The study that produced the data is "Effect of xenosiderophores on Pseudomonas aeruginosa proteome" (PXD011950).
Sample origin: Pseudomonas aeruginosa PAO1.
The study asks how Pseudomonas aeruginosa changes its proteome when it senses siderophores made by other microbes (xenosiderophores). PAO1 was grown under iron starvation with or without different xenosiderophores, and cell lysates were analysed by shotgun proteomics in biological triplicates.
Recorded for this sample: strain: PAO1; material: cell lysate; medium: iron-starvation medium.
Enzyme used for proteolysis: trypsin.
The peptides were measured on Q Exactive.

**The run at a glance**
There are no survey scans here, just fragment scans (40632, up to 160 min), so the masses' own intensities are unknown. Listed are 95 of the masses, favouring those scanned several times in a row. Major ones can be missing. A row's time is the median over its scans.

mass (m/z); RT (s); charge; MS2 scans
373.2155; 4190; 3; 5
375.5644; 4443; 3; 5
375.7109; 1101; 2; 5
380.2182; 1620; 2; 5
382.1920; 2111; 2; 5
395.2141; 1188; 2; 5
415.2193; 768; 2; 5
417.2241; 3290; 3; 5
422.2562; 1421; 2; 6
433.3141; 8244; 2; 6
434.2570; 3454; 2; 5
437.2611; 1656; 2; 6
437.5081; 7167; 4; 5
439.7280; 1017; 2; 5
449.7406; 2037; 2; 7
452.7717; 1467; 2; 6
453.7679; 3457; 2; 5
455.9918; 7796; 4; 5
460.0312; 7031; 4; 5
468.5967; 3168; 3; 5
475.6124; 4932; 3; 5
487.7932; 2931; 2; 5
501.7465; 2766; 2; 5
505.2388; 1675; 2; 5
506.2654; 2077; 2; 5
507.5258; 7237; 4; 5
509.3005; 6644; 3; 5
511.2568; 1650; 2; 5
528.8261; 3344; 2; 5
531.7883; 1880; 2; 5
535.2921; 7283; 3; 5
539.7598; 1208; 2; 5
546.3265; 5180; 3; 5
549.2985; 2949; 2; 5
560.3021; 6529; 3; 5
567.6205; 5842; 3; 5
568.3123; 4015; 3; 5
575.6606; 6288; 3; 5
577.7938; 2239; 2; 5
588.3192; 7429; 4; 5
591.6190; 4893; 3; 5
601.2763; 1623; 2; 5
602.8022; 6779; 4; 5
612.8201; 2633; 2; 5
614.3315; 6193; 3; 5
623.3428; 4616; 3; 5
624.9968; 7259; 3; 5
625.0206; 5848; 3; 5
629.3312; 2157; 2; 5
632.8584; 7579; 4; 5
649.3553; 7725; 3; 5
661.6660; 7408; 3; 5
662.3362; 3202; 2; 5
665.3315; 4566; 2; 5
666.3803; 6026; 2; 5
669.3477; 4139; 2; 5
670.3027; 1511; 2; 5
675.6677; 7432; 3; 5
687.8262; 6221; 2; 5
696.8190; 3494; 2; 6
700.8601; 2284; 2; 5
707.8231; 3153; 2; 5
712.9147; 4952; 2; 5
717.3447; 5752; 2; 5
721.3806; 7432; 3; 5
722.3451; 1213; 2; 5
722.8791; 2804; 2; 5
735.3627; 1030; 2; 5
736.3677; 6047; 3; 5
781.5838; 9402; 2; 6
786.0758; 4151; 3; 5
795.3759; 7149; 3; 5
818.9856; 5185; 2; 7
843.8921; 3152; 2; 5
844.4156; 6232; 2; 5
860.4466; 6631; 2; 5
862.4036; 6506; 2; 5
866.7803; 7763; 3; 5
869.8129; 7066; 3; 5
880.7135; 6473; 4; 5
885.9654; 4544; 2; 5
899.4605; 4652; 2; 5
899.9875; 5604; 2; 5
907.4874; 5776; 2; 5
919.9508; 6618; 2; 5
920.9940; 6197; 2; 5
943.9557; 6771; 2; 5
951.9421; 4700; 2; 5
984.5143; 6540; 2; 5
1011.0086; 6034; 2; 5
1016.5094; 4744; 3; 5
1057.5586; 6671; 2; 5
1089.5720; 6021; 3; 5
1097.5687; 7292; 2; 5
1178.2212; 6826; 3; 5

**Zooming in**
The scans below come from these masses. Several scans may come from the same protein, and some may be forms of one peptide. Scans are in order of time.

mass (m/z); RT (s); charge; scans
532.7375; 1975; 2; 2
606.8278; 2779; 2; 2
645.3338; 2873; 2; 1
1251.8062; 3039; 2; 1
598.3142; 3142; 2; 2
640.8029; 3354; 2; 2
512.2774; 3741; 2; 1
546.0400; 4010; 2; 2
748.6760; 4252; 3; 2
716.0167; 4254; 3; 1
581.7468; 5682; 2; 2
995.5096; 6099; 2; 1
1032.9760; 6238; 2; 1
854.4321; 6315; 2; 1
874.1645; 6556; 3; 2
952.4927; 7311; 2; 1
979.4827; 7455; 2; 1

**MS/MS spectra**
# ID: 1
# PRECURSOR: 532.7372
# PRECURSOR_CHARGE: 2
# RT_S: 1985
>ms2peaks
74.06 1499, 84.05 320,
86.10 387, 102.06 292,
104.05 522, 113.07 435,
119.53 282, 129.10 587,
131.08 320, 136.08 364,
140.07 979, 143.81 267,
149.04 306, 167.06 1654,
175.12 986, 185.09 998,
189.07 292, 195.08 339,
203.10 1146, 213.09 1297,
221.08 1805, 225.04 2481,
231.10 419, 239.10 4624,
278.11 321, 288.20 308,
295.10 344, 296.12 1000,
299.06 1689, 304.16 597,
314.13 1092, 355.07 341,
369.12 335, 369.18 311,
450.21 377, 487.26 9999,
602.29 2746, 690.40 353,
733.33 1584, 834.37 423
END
Ions assigned:
- 175.12: y1 +R
- 487.26: y4 +PNT
- 602.29: y5 +D
- 733.33: y6 +M
- 834.37: y7 +T
- 231.10: b2 +ET
- 213.09: b2-H2O
- 314.13: b3-H2O
- 102.06: a1
- 203.10: a2
- 74.06: imm(T)
- 84.05: imm(E-H2O)
- 104.05: imm(M)
Assignment: ETTMDPNTR (confidence 0.99)

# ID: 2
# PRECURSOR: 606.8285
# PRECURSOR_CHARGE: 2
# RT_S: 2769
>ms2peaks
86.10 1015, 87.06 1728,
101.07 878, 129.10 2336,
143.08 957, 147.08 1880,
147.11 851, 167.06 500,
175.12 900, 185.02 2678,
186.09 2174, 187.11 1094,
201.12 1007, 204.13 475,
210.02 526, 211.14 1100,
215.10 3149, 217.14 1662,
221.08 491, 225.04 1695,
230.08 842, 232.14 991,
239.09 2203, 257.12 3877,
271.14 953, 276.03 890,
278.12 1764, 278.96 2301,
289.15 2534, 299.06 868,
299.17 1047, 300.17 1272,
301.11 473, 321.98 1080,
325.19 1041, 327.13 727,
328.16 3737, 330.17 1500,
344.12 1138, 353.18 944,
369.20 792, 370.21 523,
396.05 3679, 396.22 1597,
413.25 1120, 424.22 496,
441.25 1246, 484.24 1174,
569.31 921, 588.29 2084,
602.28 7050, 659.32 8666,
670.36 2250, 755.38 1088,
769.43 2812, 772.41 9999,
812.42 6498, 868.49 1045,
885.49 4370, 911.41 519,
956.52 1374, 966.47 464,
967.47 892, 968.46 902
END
Ions assigned:
- 175.12: y1 +R
- 232.14: y2 +G
- 588.29: y5 +NNQ
- 659.32: y6 +A
- 330.17: y6 2+
- 772.41: y7 +I
- 885.49: y8 +L
- 956.52: y9 +A
- 143.08: b2 +AA
- 257.12: b3 +N
- 328.16: b4 +A
- 441.25: b5 +L
- 755.38: y7-NH3
- 424.22: b5-NH3
- 300.17: a4
- 413.25: a5
- 299.17: int(NAL)
- 370.21: int(ANAL)
- 86.10: imm(L/I)
- 87.06: imm(N)
- 101.07: imm(Q)
Assignment: AANALIANNQGR (confidence 0.99)

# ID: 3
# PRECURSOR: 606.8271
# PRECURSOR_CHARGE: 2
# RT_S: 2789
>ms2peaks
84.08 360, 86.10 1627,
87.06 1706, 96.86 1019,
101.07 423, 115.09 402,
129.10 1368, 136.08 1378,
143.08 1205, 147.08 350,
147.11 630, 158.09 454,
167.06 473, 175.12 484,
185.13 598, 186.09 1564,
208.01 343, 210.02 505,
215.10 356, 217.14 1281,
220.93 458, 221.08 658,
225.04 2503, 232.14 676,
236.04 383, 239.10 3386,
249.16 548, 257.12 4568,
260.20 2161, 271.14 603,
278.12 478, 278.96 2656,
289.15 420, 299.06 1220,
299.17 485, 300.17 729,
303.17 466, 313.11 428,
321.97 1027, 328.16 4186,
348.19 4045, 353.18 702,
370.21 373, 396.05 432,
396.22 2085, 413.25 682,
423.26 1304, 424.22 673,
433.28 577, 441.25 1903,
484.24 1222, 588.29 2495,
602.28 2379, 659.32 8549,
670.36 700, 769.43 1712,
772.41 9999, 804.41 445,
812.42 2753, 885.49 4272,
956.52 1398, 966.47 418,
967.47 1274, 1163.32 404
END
Same precursor as scan 2 and at about the same time. The peaks in common include scan 2's b5, y1, y2, y5, y6, y7, y8 and y9.
Ions assigned:
- 175.12: y1 +R
- 232.14: y2 +G
- 588.29: y5 +NNQ
- 659.32: y6 +A
- 772.41: y7 +I
- 885.49: y8 +L
- 956.52: y9 +A
- 143.08: b2 +AA
- 257.12: b3 +N
- 328.16: b4 +A
- 441.25: b5 +L
- 158.09: y1-NH3
- 424.22: b5-NH3
- 115.09: a2
- 300.17: a4
- 413.25: a5
- 185.13: int(AL)
- 186.09: int(AN)
- 299.17: int(NAL)
- 370.21: int(ANAL)
- 86.10: imm(L/I)
- 87.06: imm(N)
- 101.07: imm(Q)
Assignment: AANALIANNQGR (confidence 0.99)

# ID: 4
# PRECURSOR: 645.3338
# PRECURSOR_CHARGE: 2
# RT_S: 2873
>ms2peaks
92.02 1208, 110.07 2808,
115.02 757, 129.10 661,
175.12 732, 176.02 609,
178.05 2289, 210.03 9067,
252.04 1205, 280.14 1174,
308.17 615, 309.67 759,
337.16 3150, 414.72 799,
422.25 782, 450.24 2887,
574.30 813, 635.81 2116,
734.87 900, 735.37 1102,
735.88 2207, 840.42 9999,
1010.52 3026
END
Ions assigned:
- 175.12: y1 +R
- 840.42: y7
- 1010.52: y9 +GL
- 574.30: y10 2+ +H
- 280.14: b3 +AAH
- 337.16: b4 +G
- 450.24: b5 +L
- 422.25: a5
- 308.17: int(HGL)
- 110.07: imm(H)
Assignment: AAHGLPPVDEQR (confidence 0.90)

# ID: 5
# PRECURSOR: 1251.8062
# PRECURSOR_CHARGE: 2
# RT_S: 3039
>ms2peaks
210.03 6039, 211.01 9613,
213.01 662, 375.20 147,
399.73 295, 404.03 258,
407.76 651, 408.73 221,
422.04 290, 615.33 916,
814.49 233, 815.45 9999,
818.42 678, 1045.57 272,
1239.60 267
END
Ions assigned: no assignments
Assignment: no peptide assigned

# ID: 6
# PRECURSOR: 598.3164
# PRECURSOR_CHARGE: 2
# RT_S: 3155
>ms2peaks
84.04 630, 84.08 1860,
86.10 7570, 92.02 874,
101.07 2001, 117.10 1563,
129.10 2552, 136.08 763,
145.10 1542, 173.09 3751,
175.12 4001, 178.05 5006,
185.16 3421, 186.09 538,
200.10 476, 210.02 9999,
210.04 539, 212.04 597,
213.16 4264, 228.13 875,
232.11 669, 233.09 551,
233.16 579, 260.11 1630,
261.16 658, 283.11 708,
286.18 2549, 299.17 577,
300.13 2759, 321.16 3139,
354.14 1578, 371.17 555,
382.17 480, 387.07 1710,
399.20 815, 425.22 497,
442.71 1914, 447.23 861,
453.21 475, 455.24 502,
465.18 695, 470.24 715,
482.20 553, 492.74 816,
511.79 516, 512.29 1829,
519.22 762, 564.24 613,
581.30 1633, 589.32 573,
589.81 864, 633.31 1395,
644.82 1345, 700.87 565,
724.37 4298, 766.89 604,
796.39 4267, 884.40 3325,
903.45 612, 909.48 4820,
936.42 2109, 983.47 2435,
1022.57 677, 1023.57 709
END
Ions assigned:
- 175.12: y1 +R
- 512.29: y4 +HVT
- 724.37: y6 +PD
- 884.40: y7 +C[Carbamidomethyl]
- 442.71: y7 2+
- 983.47: y8 +V
- 213.16: b2 +VL
- 185.16: a2
- 589.81: precursor-NH3 2+
- 453.21: int(DHVT)
- 86.10: imm(L/I)
Assignment: VLVC[Carbamidomethyl]PDHVTR (confidence 0.99)
Likely interfering peptide: TAILSNEKYR (2+), giving b2 173.09, b3 286.18, y6 796.39, y7 909.48, y8 1022.57

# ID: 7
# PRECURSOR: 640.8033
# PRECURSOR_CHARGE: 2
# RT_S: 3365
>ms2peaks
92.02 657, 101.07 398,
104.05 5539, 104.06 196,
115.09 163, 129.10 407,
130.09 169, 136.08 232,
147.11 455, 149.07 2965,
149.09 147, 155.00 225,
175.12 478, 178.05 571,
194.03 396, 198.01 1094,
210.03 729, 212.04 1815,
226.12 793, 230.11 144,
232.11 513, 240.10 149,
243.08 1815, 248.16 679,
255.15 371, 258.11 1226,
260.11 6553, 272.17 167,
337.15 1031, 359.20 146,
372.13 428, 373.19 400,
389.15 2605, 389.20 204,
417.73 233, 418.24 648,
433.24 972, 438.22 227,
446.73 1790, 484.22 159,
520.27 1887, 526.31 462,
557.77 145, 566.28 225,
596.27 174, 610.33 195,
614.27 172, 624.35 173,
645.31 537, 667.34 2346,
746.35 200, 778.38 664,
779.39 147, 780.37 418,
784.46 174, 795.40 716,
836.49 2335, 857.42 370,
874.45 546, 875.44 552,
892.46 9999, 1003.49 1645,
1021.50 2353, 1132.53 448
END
Ions assigned:
- 147.11: y1 +K
- 248.16: y2 +T
- 433.24: y4 +GQ
- 520.27: y5 +S
- 667.34: y6 +F
- 795.40: y7 +Q
- 892.46: y8 +P
- 446.73: y8 2+
- 1021.50: y9 +E
- 260.11: b2 +MQ
- 389.15: b3 +E
- 614.27: b5 +PQ
- 129.10: y1-H2O
- 130.09: y1-NH3
- 359.20: y3-NH3
- 778.38: y7-NH3
- 389.20: y7-H2O 2+
- 874.45: y8-H2O
- 875.44: y8-NH3
- 438.22: y8-NH3 2+
- 1003.49: y9-H2O
- 1132.53: y10-NH3
- 566.28: y10-H2O 2+
- 243.08: b2-NH3
- 372.13: b3-NH3
- 232.11: a2
- 226.12: int(PQ)
- 230.11: int(QT)
- 258.11: int(QE)
- 373.19: int(PQF)
- 101.07: imm(Q)
- 104.05: imm(M)
Assignment: MQEPQFSGQTK (confidence 0.99)

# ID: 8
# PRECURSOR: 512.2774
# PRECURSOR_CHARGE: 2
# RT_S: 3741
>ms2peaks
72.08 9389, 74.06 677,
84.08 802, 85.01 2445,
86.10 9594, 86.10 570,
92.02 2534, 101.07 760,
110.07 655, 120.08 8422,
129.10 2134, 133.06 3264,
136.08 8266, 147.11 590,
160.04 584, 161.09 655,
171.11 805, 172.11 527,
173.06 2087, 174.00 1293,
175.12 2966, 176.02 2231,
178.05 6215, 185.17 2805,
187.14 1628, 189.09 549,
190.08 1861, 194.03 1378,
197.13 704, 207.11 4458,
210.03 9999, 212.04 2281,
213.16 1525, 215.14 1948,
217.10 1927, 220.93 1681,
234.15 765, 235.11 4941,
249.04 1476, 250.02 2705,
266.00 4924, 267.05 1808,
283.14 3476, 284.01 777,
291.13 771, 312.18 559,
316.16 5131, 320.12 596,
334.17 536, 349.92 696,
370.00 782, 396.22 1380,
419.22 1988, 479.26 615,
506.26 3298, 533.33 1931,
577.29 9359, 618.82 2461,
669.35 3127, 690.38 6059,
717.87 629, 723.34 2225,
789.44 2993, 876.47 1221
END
Ions assigned:
- 147.11: y1 +K
- 234.15: y2 +S
- 419.22: y5 +GGA
- 506.26: y6 +S
- 577.29: y7 +A
- 690.38: y8 +L
- 789.44: y9 +V
- 876.47: y10 +S
- 235.11: b2 +FS
- 334.17: b3 +V
- 129.10: y1-H2O
- 217.10: b2-H2O
- 316.16: b3-H2O
- 207.11: a2
- 185.17: int(VL-CO)
- 213.16: int(VL)
- 72.08: imm(V)
- 84.08: imm(K-NH3)
- 86.10: imm(L/I)
- 120.08: imm(F)
Assignment: FSVLASGGASK (confidence 0.99)

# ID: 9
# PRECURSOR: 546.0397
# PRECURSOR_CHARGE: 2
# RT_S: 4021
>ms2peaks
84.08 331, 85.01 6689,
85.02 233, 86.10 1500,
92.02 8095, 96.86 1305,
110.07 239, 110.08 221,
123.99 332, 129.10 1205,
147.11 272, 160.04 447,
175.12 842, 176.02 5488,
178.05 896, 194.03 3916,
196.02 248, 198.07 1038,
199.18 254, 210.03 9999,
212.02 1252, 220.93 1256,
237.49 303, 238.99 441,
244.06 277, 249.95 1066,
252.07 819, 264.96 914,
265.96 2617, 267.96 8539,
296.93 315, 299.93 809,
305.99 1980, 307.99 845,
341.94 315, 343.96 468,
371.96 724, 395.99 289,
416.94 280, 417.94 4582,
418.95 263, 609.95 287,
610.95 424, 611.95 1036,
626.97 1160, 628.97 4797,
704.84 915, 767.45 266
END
Ions assigned: no assignments
Assignment: no peptide assigned

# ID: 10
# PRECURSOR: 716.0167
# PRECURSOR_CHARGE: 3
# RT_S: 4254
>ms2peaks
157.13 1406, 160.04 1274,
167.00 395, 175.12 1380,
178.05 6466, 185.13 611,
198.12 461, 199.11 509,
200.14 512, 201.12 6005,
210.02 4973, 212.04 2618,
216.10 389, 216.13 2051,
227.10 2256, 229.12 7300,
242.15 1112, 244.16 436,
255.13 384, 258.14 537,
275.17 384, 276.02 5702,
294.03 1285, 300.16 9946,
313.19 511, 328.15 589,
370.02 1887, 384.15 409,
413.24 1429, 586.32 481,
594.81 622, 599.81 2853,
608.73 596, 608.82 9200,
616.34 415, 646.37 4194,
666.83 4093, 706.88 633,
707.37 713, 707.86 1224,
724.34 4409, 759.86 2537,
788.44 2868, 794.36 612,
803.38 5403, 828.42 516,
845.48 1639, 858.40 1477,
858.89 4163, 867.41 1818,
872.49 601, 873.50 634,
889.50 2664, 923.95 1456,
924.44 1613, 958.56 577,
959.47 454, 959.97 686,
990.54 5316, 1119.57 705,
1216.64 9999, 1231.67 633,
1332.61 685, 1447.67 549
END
Ions assigned: no assignments
Assignment: unknown
Several fragments fit a peptide of similar m/z: SKPETTAAPNFLR (2+), giving y1 175.12, b2 216.13, b3 313.19, y5 646.37, y7 788.44, y9 990.54, y10 1119.57, y11 1216.64

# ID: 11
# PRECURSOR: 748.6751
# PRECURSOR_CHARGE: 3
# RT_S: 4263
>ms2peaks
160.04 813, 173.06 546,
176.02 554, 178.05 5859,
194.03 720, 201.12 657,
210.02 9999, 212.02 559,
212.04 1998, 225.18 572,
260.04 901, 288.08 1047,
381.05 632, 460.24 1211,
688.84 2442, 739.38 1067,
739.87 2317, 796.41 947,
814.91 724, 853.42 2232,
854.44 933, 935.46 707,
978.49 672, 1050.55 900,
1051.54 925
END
Ions assigned:
- 460.24: y4
- 688.84: y12 2+
- 739.38: y13 2+ +T
- 853.42: y15 2+ +DL
- 978.49: y17 2+ +SY
- 173.06: b2 +DG
- 288.08: b3 +D
Assignment: DGDSYDLTPAGREDYKPESK with an M+1 precursor (confidence 0.90)

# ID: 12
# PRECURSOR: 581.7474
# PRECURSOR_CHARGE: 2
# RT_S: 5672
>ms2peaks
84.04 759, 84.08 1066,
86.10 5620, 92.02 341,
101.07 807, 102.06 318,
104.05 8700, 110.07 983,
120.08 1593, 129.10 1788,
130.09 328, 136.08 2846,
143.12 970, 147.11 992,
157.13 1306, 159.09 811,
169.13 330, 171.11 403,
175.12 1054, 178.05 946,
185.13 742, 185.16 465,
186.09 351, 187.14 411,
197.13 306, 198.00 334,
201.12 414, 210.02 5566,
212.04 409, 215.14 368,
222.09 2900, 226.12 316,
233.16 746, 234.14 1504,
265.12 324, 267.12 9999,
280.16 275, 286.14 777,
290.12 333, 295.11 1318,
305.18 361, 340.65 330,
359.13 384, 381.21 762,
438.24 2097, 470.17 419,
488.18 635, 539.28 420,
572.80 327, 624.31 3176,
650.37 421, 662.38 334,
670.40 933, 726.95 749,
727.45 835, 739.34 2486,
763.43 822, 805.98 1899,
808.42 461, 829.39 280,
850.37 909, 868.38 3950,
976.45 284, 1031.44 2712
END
Ions assigned:
- 147.11: y1 +K
- 234.14: y2 +S
- 381.21: y3 +F
- 438.24: y4 +G
- 624.31: y5 +W
- 739.34: y6 +D
- 868.38: y7 +E
- 1031.44: y8 +Y
- 295.11: b2 +MY
- 129.10: y1-H2O
- 130.09: y1-NH3
- 850.37: y7-H2O
- 267.12: a2
- 359.13: int(DWG)
- 488.18: int(EDWG)
- 84.04: imm(E-H2O)
- 84.08: imm(K-NH3)
- 102.06: imm(E)
- 104.05: imm(M)
- 120.08: imm(F)
- 136.08: imm(Y)
- 159.09: imm(W)
Assignment: MYEDWGFSK (confidence 0.99)

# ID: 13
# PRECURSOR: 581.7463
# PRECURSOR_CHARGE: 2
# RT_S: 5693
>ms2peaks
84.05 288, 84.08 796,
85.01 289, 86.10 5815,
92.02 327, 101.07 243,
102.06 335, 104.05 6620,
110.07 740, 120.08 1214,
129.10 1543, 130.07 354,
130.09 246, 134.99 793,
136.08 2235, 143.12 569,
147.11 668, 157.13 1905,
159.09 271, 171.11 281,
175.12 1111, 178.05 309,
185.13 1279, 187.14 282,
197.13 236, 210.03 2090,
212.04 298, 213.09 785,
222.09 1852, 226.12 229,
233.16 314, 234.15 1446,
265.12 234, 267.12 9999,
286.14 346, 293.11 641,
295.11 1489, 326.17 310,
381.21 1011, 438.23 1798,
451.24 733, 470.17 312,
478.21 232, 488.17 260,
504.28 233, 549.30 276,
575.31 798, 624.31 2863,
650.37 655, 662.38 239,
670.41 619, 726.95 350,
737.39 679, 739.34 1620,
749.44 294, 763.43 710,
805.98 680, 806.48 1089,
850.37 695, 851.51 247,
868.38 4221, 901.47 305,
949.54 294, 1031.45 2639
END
Same precursor as scan 12 and at about the same time. Shared peaks include that scan's y1, y2, y3, y4, y5, y6, y7 and y8.
Ions assigned:
- 147.11: y1 +K
- 234.15: y2 +S
- 381.21: y3 +F
- 438.23: y4 +G
- 624.31: y5 +W
- 739.34: y6 +D
- 868.38: y7 +E
- 1031.45: y8 +Y
- 295.11: b2 +MY
- 129.10: y1-H2O
- 130.09: y1-NH3
- 850.37: y7-H2O
- 267.12: a2
- 265.12: int(YE-CO)
- 293.11: int(YE)
- 478.21: int(WGFS)
- 488.17: int(EDWG)
- 84.05: imm(E-H2O)
- 84.08: imm(K-NH3)
- 102.06: imm(E)
- 104.05: imm(M)
- 120.08: imm(F)
- 136.08: imm(Y)
- 159.09: imm(W)
Assignment: MYEDWGFSK (confidence 0.99)

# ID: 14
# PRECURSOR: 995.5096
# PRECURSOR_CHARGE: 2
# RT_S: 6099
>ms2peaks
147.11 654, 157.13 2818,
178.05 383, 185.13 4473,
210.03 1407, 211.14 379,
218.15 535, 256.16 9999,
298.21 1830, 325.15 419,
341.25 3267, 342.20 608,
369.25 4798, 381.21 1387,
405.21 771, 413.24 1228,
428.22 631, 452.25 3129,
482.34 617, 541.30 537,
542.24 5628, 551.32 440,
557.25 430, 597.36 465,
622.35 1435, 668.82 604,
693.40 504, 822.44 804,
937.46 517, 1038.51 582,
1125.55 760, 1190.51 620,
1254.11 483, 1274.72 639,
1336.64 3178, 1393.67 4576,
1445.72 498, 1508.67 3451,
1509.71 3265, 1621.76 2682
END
Ions assigned:
- 147.11: y1 +K
- 218.15: y2 +A
- 381.21: y3 +Y
- 452.25: y4 +A
- 551.32: y5 +V
- 622.35: y6 +A
- 693.40: y7 +A
- 822.44: y8 +E
- 937.46: y9 +D
- 1038.51: y10 +T
- 1125.55: y11 +S
- 1336.64: y13 +PN
- 668.82: y13 2+
- 1393.67: y14 +G
- 1508.67: y15 +D
- 1621.76: y16 +L
- 185.13: b2 +AI
- 256.16: b3 +A
- 369.25: b4 +I
- 482.34: b5 +L
- 597.36: b6 +D
- 157.13: a2
- 341.25: a4
- 298.21: int(IAI)
- 342.20: int(ILD)
- 405.21: int(AVAY)
- 413.24: int(AILD)
Assignment: AIAILDGPNSTDEAAVAYAK (confidence 0.99)

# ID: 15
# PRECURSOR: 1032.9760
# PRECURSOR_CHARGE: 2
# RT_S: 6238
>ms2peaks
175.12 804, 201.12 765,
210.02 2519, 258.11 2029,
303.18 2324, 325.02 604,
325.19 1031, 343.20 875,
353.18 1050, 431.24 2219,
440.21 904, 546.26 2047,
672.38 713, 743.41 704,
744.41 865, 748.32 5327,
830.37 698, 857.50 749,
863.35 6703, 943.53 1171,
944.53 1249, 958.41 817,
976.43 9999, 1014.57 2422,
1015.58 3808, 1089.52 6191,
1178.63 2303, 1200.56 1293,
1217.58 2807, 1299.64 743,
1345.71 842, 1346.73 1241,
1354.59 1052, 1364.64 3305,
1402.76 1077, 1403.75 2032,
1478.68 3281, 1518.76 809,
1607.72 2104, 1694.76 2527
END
Ions assigned:
- 175.12: y1 +R
- 303.18: y2 +Q
- 431.24: y3 +Q
- 546.26: y4 +D
- 748.32: y6 +SD
- 863.35: y7 +D
- 1217.58: y10 +QIL
- 1364.64: y11 +F
- 1478.68: y12 +N
- 1607.72: y13 +E
- 1694.76: y14 +S
- 258.11: b3 +EAG
- 976.43: b9
- 1089.52: b10 +I
- 1200.56: y10-NH3
- 353.18: b4-H2O
- 440.21: b5-H2O
- 830.37: b8-H2O
- 201.12: int(LS)
Assignment: EAGLSENFQILDSDDQQR (confidence 0.99)

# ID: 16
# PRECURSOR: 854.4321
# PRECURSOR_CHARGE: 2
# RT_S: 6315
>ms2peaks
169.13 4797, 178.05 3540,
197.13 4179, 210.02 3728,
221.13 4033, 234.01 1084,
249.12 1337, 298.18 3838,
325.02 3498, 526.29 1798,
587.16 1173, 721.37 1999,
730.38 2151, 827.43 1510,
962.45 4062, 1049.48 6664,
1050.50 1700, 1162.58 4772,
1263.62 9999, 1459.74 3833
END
Ions assigned:
- 526.29: y6
- 962.45: y10
- 1049.48: y11 +S
- 1162.58: y12 +L
- 1263.62: y13 +T
- 1459.74: y15 +PV
- 730.38: y15 2+
- 249.12: b2 +TF
- 298.18: y3-NH3
- 721.37: y15-H2O 2+
- 221.13: a2
- 169.13: int(PV-CO)
- 197.13: int(PV)
Assignment: TFPVTLSDSFSGPGPAK (confidence 0.90)

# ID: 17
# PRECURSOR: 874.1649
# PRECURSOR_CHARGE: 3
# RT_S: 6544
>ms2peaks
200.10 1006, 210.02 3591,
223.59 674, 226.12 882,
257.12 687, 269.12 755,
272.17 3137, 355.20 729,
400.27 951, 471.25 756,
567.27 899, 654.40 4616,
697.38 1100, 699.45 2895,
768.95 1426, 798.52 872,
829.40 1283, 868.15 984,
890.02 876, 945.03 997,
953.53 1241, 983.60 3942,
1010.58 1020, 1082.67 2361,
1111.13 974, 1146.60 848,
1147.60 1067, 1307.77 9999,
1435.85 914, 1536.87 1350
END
Ions assigned:
- 272.17: y2 +PR
- 400.27: y3 +K
- 699.45: y6 +SLV
- 798.52: y7 +V
- 983.60: y9 +GQ
- 1082.67: y10 +V
- 1307.77: y12 +PQ
- 654.40: y12 2+
- 1435.85: y13 +Q
- 1536.87: y14 +T
- 768.95: y14 2+
- 953.53: y17 2+ +QQI
- 1111.13: y20 2+ +TTL
- 200.10: b2 +QA
- 945.03: y17-NH3 2+
- 269.12: b3-H2O
- 697.38: b7-H2O
- 868.15: precursor-H2O 3+
- 226.12: int(QP)
- 257.12: int(QQ)
- 471.25: int(TLQQ)
Assignment: QASLTTLQQITQPQVGQVSLVKPR (confidence 0.99)

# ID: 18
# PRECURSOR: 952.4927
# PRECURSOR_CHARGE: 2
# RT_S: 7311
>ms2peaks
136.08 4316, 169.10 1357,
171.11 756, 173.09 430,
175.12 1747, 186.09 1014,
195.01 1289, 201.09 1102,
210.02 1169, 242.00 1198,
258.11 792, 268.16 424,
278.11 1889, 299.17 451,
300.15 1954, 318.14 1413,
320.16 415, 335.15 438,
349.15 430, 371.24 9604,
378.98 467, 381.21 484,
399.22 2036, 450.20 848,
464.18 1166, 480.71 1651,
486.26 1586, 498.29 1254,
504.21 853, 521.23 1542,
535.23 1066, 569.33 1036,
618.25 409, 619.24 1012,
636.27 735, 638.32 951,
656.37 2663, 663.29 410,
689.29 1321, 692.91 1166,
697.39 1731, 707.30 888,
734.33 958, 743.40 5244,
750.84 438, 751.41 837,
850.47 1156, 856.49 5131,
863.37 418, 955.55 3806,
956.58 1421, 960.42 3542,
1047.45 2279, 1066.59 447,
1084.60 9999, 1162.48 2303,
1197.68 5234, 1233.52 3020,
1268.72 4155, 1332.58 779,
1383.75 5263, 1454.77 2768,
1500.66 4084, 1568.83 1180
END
Ions assigned:
- 175.12: y1 +R
- 371.24: y3 +PV
- 486.26: y4 +D
- 656.37: y6 +GL
- 743.40: y7 +S
- 856.49: y8 +L
- 955.55: y9 +V
- 1084.60: y10 +E
- 1197.68: y11 +I
- 1268.72: y12 +A
- 1383.75: y13 +D
- 1454.77: y14 +A
- 1568.83: y15 +N
- 173.09: b2 +AT
- 450.20: b4 +YN
- 521.23: b5 +A
- 636.27: b6 +D
- 707.30: b7 +A
- 1066.59: y10-H2O
- 318.14: b3-H2O
- 504.21: b5-NH3
- 618.25: b6-H2O
- 619.24: b6-NH3
- 689.29: b7-H2O
- 171.11: int(GL)
- 186.09: int(NA)
- 258.11: int(ADA)
- 278.11: int(YN)
- 300.15: int(DAI)
- 349.15: int(YNA)
- 136.08: imm(Y)
Assignment: ATYNADAIEVLSGLDPVR (confidence 0.99)

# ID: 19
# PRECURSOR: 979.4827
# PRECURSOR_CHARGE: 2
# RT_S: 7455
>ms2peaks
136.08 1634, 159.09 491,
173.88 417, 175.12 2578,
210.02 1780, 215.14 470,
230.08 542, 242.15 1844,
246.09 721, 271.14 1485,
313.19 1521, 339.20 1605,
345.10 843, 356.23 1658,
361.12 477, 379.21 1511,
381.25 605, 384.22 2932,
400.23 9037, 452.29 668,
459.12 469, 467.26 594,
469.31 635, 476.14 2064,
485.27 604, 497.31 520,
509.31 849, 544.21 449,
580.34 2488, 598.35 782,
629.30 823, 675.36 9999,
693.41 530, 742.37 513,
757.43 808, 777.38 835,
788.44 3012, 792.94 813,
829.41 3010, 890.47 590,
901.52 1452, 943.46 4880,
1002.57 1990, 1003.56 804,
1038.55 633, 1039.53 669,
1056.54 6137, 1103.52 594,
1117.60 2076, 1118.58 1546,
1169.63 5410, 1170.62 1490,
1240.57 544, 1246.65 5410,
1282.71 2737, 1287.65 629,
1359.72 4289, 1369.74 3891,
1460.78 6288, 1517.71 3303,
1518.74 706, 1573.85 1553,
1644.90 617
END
Ions assigned:
- 175.12: y1 +R
- 400.23: y3 +PQ
- 629.30: y5 +ND
- 742.37: y6 +L
- 829.41: y7 +S
- 943.46: y8 +N
- 1056.54: y9 +L
- 1169.63: y10 +L
- 1282.71: y11 +L
- 1369.74: y12 +S
- 246.09: b2 +MN
- 361.12: b3 +D
- 476.14: b4 +D
- 459.12: b4-NH3
- 345.10: int(NDD)
Assignment: MNDDLSLLLNSLNDPQR (confidence 0.99)
Likely interfering peptide: AGIAALTIEDTLLPAQFGR (2+), giving b3 242.15, b4 313.19, y3 379.21, b5 384.22, b6 497.31, b7 598.35, y6 675.36, y7 788.44, y8 901.52, y9 1002.57, y10 1117.60, y11 1246.65, y12 1359.72, y13 1460.78, y14 1573.85, y15 1644.90

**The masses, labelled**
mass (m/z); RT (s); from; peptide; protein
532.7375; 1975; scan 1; ETTMDPNTR; parE
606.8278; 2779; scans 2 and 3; AANALIANNQGR; uvrD
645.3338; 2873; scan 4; AAHGLPPVDEQR; mupP
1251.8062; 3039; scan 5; unlabelled; -
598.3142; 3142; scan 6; VLVC[Carbamidomethyl]PDHVTR; mupP
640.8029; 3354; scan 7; MQEPQFSGQTK; parE
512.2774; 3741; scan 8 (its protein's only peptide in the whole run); FSVLASGGASK; nadB (rests on one peptide)
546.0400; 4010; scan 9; unlabelled; -
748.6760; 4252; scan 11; DGDSYDLTPAGREDYKPESK with an M+1 precursor; Lipoprotein (Q9I706)
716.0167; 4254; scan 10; unlabelled; -
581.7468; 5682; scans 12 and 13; MYEDWGFSK; ftnA
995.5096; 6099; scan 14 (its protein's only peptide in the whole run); AIAILDGPNSTDEAAVAYAK; gpFI (rests on one peptide)
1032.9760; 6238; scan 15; EAGLSENFQILDSDDQQR; uvrD
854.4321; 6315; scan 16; TFPVTLSDSFSGPGPAK; Lipoprotein (Q9I706)
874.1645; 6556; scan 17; QASLTTLQQITQPQVGQVSLVKPR; Lipoprotein (Q9I706)
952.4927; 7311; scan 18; ATYNADAIEVLSGLDPVR; parE
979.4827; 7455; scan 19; MNDDLSLLLNSLNDPQR; uvrD

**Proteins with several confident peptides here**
- Scans 1, 7 and 18: 3 peptides of DNA topoisomerase 4 subunit B (parE, Q9HUJ8). These scans cover residues 2-19, 323-333 and 577-585 of its 629 residues.
- Scans 2, 3, 15 and 19: 3 peptides of DNA helicase II (uvrD, G3XD04). These scans cover residues 1-17, 106-123 and 294-305 of its 728 residues.
- Scans 4 and 6: 2 peptides of N-acetylmuramic acid 6-phosphate phosphatase (mupP, Q9HZ62). These scans cover residues 33-44 and 135-144 of its 226 residues.
- Scans 11, 16 and 17: 3 peptides of Lipoprotein (PA0126, Q9I706). These scans cover residues 52-68, 86-105 and 159-182 of its 206 residues.